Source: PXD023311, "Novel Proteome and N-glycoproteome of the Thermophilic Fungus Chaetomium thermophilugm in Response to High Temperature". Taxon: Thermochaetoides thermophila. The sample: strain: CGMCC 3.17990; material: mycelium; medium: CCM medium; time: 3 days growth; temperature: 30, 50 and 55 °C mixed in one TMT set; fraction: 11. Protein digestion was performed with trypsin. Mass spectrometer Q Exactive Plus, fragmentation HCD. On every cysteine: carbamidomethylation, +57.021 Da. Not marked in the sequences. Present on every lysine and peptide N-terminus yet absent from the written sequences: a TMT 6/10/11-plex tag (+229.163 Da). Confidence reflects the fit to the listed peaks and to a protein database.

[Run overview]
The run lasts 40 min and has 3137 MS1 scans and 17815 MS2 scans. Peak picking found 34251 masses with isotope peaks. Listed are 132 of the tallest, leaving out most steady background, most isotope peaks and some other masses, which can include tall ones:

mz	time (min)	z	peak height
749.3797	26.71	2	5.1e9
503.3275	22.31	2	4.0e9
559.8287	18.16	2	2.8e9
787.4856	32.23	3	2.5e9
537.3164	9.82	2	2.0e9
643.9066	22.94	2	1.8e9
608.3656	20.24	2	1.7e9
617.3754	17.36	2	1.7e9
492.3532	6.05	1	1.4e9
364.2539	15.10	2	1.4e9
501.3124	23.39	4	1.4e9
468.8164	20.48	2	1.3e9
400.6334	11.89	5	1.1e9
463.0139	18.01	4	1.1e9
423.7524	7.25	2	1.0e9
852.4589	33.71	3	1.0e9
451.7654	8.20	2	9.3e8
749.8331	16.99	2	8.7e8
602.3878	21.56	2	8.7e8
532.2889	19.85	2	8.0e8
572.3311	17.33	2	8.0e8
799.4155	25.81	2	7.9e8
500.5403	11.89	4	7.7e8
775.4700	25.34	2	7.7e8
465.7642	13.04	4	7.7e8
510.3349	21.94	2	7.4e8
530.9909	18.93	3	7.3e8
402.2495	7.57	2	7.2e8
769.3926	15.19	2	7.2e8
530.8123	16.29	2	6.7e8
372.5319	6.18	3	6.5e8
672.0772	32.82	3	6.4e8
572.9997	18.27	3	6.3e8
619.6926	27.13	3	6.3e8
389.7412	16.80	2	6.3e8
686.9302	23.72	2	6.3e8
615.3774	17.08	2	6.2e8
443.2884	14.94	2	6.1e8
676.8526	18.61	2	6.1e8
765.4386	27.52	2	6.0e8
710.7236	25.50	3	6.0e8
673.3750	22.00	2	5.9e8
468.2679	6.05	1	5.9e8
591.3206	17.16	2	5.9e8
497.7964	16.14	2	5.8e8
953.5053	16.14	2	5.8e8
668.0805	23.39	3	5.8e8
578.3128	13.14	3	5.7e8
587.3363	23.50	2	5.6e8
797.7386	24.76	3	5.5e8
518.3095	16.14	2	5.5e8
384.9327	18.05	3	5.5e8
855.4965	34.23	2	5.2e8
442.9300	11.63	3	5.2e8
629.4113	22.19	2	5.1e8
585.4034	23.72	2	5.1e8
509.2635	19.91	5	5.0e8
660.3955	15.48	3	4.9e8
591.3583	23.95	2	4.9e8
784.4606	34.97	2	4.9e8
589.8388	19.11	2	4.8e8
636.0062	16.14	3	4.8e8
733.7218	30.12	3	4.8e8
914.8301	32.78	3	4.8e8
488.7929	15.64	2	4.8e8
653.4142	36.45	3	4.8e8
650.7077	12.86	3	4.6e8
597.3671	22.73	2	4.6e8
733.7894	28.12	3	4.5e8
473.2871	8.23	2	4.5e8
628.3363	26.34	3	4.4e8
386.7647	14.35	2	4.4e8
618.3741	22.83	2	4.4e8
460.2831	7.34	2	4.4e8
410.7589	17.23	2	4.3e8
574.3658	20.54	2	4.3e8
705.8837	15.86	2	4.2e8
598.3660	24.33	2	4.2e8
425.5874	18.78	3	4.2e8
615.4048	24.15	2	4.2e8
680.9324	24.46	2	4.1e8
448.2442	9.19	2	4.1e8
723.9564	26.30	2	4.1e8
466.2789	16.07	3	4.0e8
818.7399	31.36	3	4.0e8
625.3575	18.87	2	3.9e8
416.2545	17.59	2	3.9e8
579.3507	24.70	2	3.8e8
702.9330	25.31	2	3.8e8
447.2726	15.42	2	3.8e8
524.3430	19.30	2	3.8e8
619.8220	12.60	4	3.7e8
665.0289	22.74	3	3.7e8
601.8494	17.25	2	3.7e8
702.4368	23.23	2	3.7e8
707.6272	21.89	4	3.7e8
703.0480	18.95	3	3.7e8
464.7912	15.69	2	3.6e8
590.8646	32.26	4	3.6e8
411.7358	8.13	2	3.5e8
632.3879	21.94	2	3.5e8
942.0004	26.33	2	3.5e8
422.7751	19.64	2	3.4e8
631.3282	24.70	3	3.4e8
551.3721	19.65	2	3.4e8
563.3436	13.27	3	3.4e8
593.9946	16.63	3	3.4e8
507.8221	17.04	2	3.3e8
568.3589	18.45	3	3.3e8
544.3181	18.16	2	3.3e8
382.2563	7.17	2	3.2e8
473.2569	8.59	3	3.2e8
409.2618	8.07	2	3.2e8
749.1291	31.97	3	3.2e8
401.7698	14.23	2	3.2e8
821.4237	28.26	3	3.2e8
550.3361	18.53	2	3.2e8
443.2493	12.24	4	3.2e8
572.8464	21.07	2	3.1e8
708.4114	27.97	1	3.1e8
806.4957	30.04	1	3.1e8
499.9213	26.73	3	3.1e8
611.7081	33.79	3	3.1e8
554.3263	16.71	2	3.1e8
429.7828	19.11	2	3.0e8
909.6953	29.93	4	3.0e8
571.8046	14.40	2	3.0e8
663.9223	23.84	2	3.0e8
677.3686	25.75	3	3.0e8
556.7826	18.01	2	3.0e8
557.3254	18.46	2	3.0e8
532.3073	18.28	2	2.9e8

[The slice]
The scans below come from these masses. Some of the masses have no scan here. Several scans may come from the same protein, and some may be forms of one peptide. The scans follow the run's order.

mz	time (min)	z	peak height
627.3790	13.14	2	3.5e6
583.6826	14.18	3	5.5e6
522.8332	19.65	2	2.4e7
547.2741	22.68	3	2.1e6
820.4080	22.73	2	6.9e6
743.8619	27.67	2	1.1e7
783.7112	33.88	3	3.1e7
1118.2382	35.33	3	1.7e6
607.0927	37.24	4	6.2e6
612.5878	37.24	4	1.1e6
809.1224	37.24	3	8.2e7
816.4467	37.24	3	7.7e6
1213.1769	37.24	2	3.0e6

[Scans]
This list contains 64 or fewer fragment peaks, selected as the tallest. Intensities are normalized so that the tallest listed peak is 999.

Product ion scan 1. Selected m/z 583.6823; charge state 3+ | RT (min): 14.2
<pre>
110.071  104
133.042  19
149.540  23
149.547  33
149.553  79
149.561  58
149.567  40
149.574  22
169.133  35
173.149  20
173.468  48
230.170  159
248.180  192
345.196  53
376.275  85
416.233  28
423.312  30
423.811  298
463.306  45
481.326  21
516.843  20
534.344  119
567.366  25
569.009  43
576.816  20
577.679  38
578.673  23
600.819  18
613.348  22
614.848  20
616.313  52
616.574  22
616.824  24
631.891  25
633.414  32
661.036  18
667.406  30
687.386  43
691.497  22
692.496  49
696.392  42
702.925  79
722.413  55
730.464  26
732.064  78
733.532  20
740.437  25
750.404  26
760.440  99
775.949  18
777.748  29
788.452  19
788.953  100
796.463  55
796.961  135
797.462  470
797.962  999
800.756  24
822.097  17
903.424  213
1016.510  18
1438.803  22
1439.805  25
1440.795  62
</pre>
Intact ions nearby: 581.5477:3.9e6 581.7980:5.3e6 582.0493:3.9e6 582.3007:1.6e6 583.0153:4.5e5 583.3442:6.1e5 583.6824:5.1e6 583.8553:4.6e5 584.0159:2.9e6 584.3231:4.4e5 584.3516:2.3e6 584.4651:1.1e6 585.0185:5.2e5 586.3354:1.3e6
Candidate: DAAETAN(+0.98)LKK
Confidence: 99%
Next best: n/a
Source protein: Indoleamine 2,3-dioxygenase-like protein (CTHT_0051700, G0SDG5, Chaetomium thermophilum)
Ion assignments:
* 423.811 = y(3)^2
* 903.424 = b(7)
* 230.170 = whole tag
* 376.275 = y(1)
* 702.925 = y(9)^2
* 345.196 = b(1)
* 616.313 = b(4)
* 687.386 = b(9)^2
* 577.679 = precursor-H2O^3
* 667.406 = y(8)^2
* 416.233 = b(2)
* 631.891 = y(7)^2
* 567.366 = y(6)^2
* 481.326 = y(4)^2
* 516.843 = y(5)^2
* 733.532 = y(2)
* 1016.510 = b(8)

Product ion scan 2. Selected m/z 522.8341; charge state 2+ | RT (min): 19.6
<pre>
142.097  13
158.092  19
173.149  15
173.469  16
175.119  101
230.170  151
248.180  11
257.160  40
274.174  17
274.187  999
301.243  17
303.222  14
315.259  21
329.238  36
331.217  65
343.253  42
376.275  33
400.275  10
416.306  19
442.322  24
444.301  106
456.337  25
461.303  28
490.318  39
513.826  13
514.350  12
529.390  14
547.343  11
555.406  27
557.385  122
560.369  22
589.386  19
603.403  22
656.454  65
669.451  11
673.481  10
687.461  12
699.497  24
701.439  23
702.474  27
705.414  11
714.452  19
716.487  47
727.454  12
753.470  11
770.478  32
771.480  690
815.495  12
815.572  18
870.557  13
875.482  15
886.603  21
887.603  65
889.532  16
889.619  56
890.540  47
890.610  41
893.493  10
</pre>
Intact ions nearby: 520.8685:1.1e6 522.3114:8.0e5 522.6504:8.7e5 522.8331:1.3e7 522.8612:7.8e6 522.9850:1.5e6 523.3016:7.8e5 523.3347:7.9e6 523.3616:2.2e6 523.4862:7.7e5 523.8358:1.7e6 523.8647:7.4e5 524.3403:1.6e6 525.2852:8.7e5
Candidate: TIIVDVR
Confidence: 99%
Next best: n/a
Source protein: Thiosulfate sulfurtransferase-like protein (CTHT_0029770, G0S8G2, Chaetomium thermophilum)
Ion assignments:
* 274.187 = y(2)
* 771.480 = b(5)
* 230.170 = whole tag
* 557.385 = b(3)
* 444.301 = b(2)
* 175.119 = y(1)
* 656.454 = b(4)
* 331.217 = b(1)
* 257.160 = y(2)-NH3
* 158.092 = y(1)-NH3
* 416.306 = a(2)
* 714.452 = y(6)
* 529.390 = a(3)
* 303.222 = a(1)
* 513.826 = precursor-H2O^2
* 753.470 = b(5)-H2O

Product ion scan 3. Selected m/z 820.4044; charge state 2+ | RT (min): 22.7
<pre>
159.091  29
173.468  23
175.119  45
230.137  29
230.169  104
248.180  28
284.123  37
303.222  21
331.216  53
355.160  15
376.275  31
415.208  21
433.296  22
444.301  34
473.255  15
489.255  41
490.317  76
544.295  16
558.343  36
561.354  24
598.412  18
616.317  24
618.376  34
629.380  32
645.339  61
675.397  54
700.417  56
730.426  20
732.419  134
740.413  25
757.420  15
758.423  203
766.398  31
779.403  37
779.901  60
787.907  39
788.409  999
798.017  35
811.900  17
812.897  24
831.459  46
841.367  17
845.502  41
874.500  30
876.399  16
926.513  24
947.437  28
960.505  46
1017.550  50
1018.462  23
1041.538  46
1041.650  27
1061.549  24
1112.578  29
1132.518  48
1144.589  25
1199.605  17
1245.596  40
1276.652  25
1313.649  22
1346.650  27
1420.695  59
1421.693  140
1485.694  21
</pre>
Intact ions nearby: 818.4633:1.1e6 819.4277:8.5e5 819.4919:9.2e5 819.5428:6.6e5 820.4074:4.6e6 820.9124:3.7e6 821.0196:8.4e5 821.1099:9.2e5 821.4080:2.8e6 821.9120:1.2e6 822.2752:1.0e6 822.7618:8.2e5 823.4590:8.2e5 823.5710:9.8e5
Candidate: TINAAMETM(+15.99)WAR
Confidence: 90%
Next best: n/a
Source protein: Indoleamine 2,3-dioxygenase-like protein (CTHT_0051700, G0SDG5, Chaetomium thermophilum)
Ion assignments:
* 788.409 = precursor-CH4SO^2
* 230.169 = whole tag
* 700.417 = b(5)
* 331.216 = b(1)
* 1132.518 = y(10)-CH4SO
* 960.505 = b(7)
* 831.459 = b(6)
* 175.119 = y(1)
* 1245.596 = y(11)-CH4SO
* 558.343 = b(3)
* 444.301 = b(2)
* 629.380 = b(4)
* 159.091 = Imm-W
* 947.437 = y(8)-CH4SO
* 1144.589 = b(9)-CH4SO
* 616.317 = y(5)-CH4SO
* 1061.549 = b(8)
* 303.222 = a(1)
* 415.208 = y(3)-NH3
* 811.900 = precursor-NH3^2
* 876.399 = y(7)-CH4SO

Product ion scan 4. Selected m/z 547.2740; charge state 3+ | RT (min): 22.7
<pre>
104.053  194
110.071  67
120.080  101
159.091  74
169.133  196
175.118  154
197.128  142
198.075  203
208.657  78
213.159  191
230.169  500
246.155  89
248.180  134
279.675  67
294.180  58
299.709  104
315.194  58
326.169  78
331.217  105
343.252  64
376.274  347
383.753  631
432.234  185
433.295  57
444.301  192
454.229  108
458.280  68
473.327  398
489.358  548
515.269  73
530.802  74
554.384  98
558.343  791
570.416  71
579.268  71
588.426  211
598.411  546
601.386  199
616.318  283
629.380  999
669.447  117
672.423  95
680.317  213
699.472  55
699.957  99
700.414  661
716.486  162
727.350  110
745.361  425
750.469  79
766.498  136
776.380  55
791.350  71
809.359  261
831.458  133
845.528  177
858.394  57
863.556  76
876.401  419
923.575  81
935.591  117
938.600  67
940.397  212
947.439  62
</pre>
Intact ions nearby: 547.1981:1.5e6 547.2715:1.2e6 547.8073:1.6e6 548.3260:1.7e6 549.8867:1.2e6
Same neutral mass as scan 3, at another charge and at about the same time. The peaks in common include that scan's b(1), b(2), b(3), b(4), b(5), b(6) and y(1).
Candidate: TINAAMETM(+15.99)WAR
Confidence: 99%
Next best: n/a
Source protein: Indoleamine 2,3-dioxygenase-like protein (CTHT_0051700, G0SDG5, Chaetomium thermophilum)
Ion assignments:
* 629.380 = b(4)
* 558.343 = b(3)
* 700.414 = b(5)
* 230.169 = whole tag
* 745.361 = y(6)-CH4SO
* 876.401 = y(7)-CH4SO
* 616.318 = y(5)-CH4SO
* 809.359 = y(6)
* 680.317 = y(5)
* 940.397 = y(7)
* 601.386 = a(4)
* 104.053 = Imm-M
* 444.301 = b(2)
* 432.234 = y(3)
* 175.118 = y(1)
* 831.458 = b(6)
* 331.217 = b(1)
* 672.423 = a(5)
* 246.155 = y(2)
* 159.091 = Imm-W
* 515.269 = y(4)-CH4SO
* 579.268 = y(4)
* 791.350 = y(6)-H2O
* 947.439 = y(8)-CH4SO

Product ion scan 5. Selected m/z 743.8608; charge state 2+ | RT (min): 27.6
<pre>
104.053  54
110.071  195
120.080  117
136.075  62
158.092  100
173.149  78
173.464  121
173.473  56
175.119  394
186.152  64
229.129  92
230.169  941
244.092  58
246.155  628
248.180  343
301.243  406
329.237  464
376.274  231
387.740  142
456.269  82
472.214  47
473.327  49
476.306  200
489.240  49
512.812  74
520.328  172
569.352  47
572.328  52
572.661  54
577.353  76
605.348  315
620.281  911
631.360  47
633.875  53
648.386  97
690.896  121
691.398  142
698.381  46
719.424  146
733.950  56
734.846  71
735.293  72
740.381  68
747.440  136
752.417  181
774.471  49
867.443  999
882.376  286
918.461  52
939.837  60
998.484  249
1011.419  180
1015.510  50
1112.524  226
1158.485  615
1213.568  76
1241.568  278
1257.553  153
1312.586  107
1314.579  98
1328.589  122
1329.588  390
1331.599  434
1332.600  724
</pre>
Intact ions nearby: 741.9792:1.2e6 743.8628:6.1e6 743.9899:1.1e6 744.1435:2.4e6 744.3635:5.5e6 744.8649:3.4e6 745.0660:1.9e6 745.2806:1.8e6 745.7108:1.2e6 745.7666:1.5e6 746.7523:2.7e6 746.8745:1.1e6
Candidate: VFEFDMNEAR
Confidence: 99%
Next best: n/a
Source protein: Calcineurin-like phosphoesterase domain-containing protein (CTHT_0068210, G0SH04, Chaetomium thermophilum)
Ion assignments:
* 867.443 = b(5)
* 230.169 = whole tag
* 620.281 = y(5)
* 246.155 = y(2)
* 1158.485 = y(9)
* 329.237 = b(1)
* 301.243 = a(1)
* 175.119 = y(1)
* 605.348 = b(3)
* 882.376 = y(7)
* 1241.568 = b(8)
* 998.484 = b(6)
* 1112.524 = b(7)
* 476.306 = b(2)
* 752.417 = b(4)
* 1011.419 = y(8)
* 120.080 = Imm-F
* 158.092 = y(1)-NH3
* 229.129 = y(2)-NH3
* 577.353 = a(3)
* 1213.568 = a(8)
* 244.092 = internal-NE
* 104.053 = Imm-M
* 489.240 = y(4)
* 472.214 = y(4)-NH3

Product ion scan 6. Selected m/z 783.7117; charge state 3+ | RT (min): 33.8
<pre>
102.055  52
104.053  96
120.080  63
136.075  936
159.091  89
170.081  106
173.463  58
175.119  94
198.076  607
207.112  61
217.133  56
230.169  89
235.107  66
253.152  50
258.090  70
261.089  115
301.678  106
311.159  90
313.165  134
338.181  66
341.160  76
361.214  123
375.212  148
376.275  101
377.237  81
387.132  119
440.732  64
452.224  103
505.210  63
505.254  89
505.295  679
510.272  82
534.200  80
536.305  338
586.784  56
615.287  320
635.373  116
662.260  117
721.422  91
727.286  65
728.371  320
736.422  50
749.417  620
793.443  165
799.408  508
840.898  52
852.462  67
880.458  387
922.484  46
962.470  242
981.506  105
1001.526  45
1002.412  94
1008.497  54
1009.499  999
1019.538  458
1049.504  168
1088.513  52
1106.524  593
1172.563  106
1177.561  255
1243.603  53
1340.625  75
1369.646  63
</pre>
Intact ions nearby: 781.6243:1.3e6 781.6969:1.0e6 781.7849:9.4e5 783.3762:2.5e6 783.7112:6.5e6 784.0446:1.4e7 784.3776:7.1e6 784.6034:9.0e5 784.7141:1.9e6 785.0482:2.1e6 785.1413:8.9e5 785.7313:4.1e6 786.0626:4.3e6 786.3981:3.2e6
Candidate: FQPFMEYAGSYALYNYR
Confidence: 99%
Next best: n/a
Source protein: Indoleamine 2,3-dioxygenase-like protein (CTHT_0051700, G0SDG5, Chaetomium thermophilum)
Ion assignments:
* 1009.499 = b(6)
* 136.075 = Imm-Y
* 505.295 = b(2)
* 749.417 = b(4)
* 1106.524 = y(9)
* 799.408 = y(6)
* 880.458 = b(5)
* 615.287 = y(4)
* 728.371 = y(5)
* 1177.561 = y(10)
* 962.470 = y(7)
* 1049.504 = y(8)
* 261.089 = internal-ME
* 1172.563 = b(7)
* 981.506 = a(6)
* 452.224 = y(3)
* 104.053 = Imm-M
* 175.119 = y(1)
* 721.422 = a(4)
* 230.169 = whole tag
* 377.237 = b(1)
* 1340.625 = y(11)
* 852.462 = a(5)
* 235.107 = internal-YA
* 338.181 = y(2)
* 120.080 = Imm-F
* 1369.646 = b(10)-H2O
* 505.210 = internal-PFME
* 207.112 = internal-YA-CO
* 1243.603 = b(8)
* 1088.513 = y(9)-H2O
* 102.055 = Imm-E

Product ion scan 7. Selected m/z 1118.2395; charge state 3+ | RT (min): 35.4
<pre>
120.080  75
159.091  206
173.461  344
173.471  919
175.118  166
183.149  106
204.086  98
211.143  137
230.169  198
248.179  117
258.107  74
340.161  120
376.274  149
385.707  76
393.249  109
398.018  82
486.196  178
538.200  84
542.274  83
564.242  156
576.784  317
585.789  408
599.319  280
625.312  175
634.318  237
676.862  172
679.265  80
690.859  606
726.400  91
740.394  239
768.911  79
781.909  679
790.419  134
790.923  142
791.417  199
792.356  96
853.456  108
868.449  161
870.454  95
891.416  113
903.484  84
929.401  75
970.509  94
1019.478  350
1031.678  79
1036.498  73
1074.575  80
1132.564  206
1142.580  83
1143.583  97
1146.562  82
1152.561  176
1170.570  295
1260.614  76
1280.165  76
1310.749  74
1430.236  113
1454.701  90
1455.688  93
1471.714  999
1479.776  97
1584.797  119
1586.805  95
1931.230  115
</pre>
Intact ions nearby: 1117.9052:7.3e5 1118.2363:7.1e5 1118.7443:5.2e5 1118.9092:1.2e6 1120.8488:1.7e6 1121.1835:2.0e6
Candidate: TMHPTATGGSPIVTWLPNQLGAVLDEMER isolated at M+2
Confidence: 99%
Next best: n/a
Source protein: Indoleamine 2,3-dioxygenase-like protein (CTHT_0051700, G0SDG5, Chaetomium thermophilum)
Ion assignments:
* 1471.714 = y(13)
* 781.909 = b(14)-H2O^2
* 690.859 = b(12)^2
* 585.789 = b(10)^2
* 1019.478 = y(9)
* 576.784 = b(10)-H2O^2
* 1170.570 = b(10)
* 599.319 = b(3)
* 740.394 = b(13)^2
* 634.318 = b(11)^2
* 159.091 = Imm-W
* 1132.564 = y(10)
* 230.169 = whole tag
* 1152.561 = b(10)-H2O
* 625.312 = b(11)-H2O^2
* 175.118 = y(1)
* 868.449 = b(6)
* 564.242 = y(4)
* 790.923 = b(14)^2
* 211.143 = internal-PI
* 340.161 = internal-PNQ
* 1584.797 = y(14)
* 891.416 = y(7)
* 183.149 = internal-PI-CO
* 1479.776 = b(13)
* 1143.583 = a(10) 13C
* 792.356 = y(6)
* 1454.701 = y(13)-NH3
* 542.274 = b(9)^2
* 1142.580 = a(10)
* 679.265 = y(5)
* 1280.165 = b(23)^2
* 1260.614 = y(11)

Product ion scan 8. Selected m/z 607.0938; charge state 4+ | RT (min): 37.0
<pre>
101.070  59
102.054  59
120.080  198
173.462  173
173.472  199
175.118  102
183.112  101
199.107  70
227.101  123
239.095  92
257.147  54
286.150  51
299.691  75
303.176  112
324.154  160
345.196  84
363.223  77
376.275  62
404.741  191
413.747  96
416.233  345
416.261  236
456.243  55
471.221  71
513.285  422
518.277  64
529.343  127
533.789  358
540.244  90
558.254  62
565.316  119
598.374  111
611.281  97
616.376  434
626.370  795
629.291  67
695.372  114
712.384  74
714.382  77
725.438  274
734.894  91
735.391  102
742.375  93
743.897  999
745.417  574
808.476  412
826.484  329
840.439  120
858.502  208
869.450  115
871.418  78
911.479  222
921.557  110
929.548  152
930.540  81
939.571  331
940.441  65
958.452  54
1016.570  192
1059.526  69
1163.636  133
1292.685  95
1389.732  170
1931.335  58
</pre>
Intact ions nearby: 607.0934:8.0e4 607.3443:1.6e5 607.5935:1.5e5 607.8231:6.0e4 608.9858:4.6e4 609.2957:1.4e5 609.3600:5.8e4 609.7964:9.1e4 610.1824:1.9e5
Candidate: ADPIVTLPPEFSALESLLQR
Confidence: 99%
Next best: n/a
Source protein: Indoleamine 2,3-dioxygenase-like protein (CTHT_0051700, G0SDG5, Chaetomium thermophilum)
Ion assignments:
* 743.897 = y(13)^2
* 626.370 = b(4)
* 745.417 = y(6)
* 616.376 = y(5)
* 513.285 = b(3)
* 808.476 = b(6)-H2O
* 416.233 = b(2)
* 939.571 = b(7)
* 826.484 = b(6)
* 725.438 = b(5)
* 416.261 = y(3)
* 858.502 = y(7)
* 120.080 = Imm-F
* 1016.570 = y(9)
* 1389.732 = y(12)
* 324.154 = internal-PPE
* 1163.636 = y(10)
* 529.343 = y(4)
* 227.101 = internal-PE
* 695.372 = y(12)^2
* 303.176 = y(2)
* 598.374 = a(4)
* 921.557 = b(7)-H2O
* 735.391 = y(13)-H2O^2 13C
* 175.118 = y(1)
* 1292.685 = y(11)
* 734.894 = y(13)-H2O^2
* 471.221 = internal-PPEF
* 199.107 = internal-PE-CO
* 629.291 = internal-PPEFSA
* 558.254 = internal-PPEFS
* 102.054 = Imm-E
* 101.070 = Imm-Q
* 286.150 = y(2)-NH3

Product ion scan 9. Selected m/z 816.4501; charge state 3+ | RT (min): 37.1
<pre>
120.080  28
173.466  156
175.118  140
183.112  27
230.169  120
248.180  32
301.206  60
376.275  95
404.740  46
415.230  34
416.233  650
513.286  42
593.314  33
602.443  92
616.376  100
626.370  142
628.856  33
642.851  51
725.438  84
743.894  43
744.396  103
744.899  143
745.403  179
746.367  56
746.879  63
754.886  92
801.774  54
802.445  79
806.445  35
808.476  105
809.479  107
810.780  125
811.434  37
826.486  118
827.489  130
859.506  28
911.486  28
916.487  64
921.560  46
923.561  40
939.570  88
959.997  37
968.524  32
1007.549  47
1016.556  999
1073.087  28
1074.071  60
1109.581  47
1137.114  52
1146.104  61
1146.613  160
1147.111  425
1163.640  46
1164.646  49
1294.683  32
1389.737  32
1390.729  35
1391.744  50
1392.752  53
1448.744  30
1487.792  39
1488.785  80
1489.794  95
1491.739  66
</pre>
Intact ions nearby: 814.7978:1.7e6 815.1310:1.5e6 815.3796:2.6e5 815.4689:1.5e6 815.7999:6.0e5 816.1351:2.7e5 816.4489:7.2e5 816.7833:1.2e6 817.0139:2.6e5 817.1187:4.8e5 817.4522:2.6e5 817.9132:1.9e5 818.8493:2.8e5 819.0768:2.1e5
Relative to scan 8, the neutral mass is about 21.98 Da heavier. The peaks in common include that scan's b(3), b(4), b(5), b(6), b(7), y(1), y(5) and y(10). Moved by the same mass, divided by the ion's charge: that scan's y(13)^2 to 754.886.
Candidate: ADPIVTLPPEFSALESLLQR and a sodium ion in place of a proton (+21.982 Da), position not fixed by the fragments
Confidence: 90%
Next best: n/a
Source protein: Indoleamine 2,3-dioxygenase-like protein (CTHT_0051700, G0SDG5, Chaetomium thermophilum)
Ion assignments:
* 416.233 = b(2)
* 1146.613 = y(10)-NH3
* 626.370 = b(4)
* 175.118 = y(1)
* 810.780 = precursor-NH3^3
* 230.169 = whole tag
* 826.486 = b(6)
* 809.479 = b(6)-H2O 13C
* 808.476 = b(6)-H2O
* 616.376 = y(5)
* 754.886 = y(13)^2
* 939.570 = b(7)
* 725.438 = b(5)
* 1491.739 = y(13)-NH3
* 301.206 = b(1)
* 1074.071 = y(19)^2
* 1164.646 = y(10) 13C
* 1007.549 = y(18)-H2O^2
* 921.560 = b(7)-H2O
* 1163.640 = y(10)
* 513.286 = b(3)
* 811.434 = y(14)^2
* 911.486 = y(16)^2
* 120.080 = Imm-F

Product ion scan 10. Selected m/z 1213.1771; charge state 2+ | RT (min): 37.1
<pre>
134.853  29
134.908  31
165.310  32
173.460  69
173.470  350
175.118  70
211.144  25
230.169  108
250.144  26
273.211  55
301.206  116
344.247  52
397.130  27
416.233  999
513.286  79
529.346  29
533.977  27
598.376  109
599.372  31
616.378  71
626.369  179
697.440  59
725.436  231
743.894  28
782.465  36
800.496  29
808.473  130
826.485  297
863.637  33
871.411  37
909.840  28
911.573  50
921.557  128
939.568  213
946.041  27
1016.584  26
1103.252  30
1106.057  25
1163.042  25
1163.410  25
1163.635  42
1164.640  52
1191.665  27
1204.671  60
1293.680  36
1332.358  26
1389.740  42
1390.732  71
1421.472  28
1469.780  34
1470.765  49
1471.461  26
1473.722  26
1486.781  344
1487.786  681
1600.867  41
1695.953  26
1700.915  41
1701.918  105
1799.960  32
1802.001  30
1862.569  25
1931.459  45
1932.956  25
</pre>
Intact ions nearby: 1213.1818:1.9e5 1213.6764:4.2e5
Same neutral mass as scan 8, at another charge and at about the same time. Shared peaks include scan 8's b(6), b(7), y(1), y(4), y(5), y(10), y(12) and y(13)^2.
Candidate: ADPIVTLPPEFSALESLLQR
Confidence: 99%
Next best: n/a
Source protein: Indoleamine 2,3-dioxygenase-like protein (CTHT_0051700, G0SDG5, Chaetomium thermophilum)
Ion assignments:
* 416.233 = b(2)
* 1486.781 = y(13)
* 826.485 = b(6)
* 725.436 = b(5)
* 939.568 = b(7)
* 626.369 = b(4)
* 808.473 = b(6)-H2O
* 921.557 = b(7)-H2O
* 301.206 = b(1)
* 598.376 = a(4)
* 230.169 = whole tag
* 513.286 = b(3)
* 1390.732 = y(12) 13C
* 616.378 = y(5)
* 175.118 = y(1)
* 1204.671 = precursor-NH3^2
* 697.440 = a(5)
* 273.211 = a(1)
* 1164.640 = y(10) 13C
* 911.573 = a(7)
* 1389.740 = y(12)
* 1163.635 = y(10)
* 1700.915 = y(15)
* 529.346 = y(4)
* 743.894 = y(13)^2
* 211.144 = internal-PI

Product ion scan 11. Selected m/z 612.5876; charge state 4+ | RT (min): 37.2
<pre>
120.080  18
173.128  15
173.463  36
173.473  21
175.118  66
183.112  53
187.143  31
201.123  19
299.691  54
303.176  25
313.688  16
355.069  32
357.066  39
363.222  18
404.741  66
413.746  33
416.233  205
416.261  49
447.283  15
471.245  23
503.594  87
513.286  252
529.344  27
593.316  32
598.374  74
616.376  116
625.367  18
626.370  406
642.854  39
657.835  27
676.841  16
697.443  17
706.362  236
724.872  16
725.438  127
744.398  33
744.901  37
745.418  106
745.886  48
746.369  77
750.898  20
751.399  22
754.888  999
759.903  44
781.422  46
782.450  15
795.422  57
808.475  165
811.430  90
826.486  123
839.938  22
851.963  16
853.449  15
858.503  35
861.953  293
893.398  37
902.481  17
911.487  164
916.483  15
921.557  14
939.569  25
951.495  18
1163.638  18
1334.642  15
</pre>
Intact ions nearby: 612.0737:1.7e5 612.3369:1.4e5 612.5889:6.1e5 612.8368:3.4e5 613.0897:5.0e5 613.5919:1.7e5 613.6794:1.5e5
Same neutral mass as scan 9, at another charge and at about the same time. Recurring here: scan 9's b(6), b(7), y(1), y(5), y(10), y(13)^2, y(14)^2 and y(16)^2.
Candidate: ADPIVTLPPEFSALESLLQR, carrying a sodium ion in place of a proton (+21.982 Da) at an undetermined site
Confidence: 90%
Next best: n/a
Source protein: Indoleamine 2,3-dioxygenase-like protein (CTHT_0051700, G0SDG5, Chaetomium thermophilum)
Ion assignments:
* 754.888 = y(13)^2
* 626.370 = b(4)
* 861.953 = y(15)^2
* 513.286 = b(3)
* 706.362 = y(12)^2
* 416.233 = b(2)
* 808.475 = b(6)-H2O
* 911.487 = y(16)^2
* 725.438 = b(5)
* 826.486 = b(6)
* 616.376 = y(5)
* 745.418 = y(6)
* 811.430 = y(14)^2
* 746.369 = y(13)-NH3^2
* 598.374 = a(4)
* 175.118 = y(1)
* 183.112 = internal-VT-H2O
* 416.261 = y(3)
* 745.886 = y(13)-H2O^2
* 858.503 = y(7)
* 529.344 = y(4)
* 657.835 = y(11)^2
* 303.176 = y(2)
* 939.569 = b(7)
* 201.123 = internal-VT
* 120.080 = Imm-F
* 1163.638 = y(10)
* 697.443 = a(5)
* 902.481 = y(16)-H2O^2
* 173.128 = internal-VT-CO
* 921.557 = b(7)-H2O

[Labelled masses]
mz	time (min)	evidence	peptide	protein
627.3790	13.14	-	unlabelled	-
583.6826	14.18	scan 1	DAAETAN(+0.98)LKK	Indoleamine 2,3-dioxygenase-like protein (G0SDG5)
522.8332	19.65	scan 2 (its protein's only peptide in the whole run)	TIIVDVR	Thiosulfate sulfurtransferase-like protein (G0S8G2) (rests on one peptide)
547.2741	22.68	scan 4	TINAAMETM(+15.99)WAR	Indoleamine 2,3-dioxygenase-like protein (G0SDG5)
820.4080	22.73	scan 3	TINAAMETM(+15.99)WAR	Indoleamine 2,3-dioxygenase-like protein (G0SDG5)
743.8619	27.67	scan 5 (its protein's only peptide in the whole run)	VFEFDMNEAR	Calcineurin-like phosphoesterase domain-containing protein (G0SH04) (rests on one peptide)
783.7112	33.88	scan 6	FQPFMEYAGSYALYNYR	Indoleamine 2,3-dioxygenase-like protein (G0SDG5)
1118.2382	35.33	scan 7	TMHPTATGGSPIVTWLPNQLGAVLDEMER isolated at M+2	Indoleamine 2,3-dioxygenase-like protein (G0SDG5)
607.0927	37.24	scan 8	ADPIVTLPPEFSALESLLQR	Indoleamine 2,3-dioxygenase-like protein (G0SDG5)
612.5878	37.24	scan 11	ADPIVTLPPEFSALESLLQR, carrying a sodium ion in place of a proton (+21.982 Da) at an undetermined site	Indoleamine 2,3-dioxygenase-like protein (G0SDG5)
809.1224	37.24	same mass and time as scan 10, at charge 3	ADPIVTLPPEFSALESLLQR	Indoleamine 2,3-dioxygenase-like protein (G0SDG5)
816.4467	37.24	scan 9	ADPIVTLPPEFSALESLLQR and a sodium ion in place of a proton (+21.982 Da), position not fixed by the fragments	Indoleamine 2,3-dioxygenase-like protein (G0SDG5)
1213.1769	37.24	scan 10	ADPIVTLPPEFSALESLLQR	Indoleamine 2,3-dioxygenase-like protein (G0SDG5)

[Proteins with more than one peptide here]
- Scans 1, 3, 4, 6, 7, 8, 9, 10 and 11: 5 peptides of Indoleamine 2,3-dioxygenase-like protein (CTHT_0051700, G0SDG5, Chaetomium thermophilum). These scans cover residues 36-55, 151-167, 248-259, 351-360 and 404-432 of its 477 residues.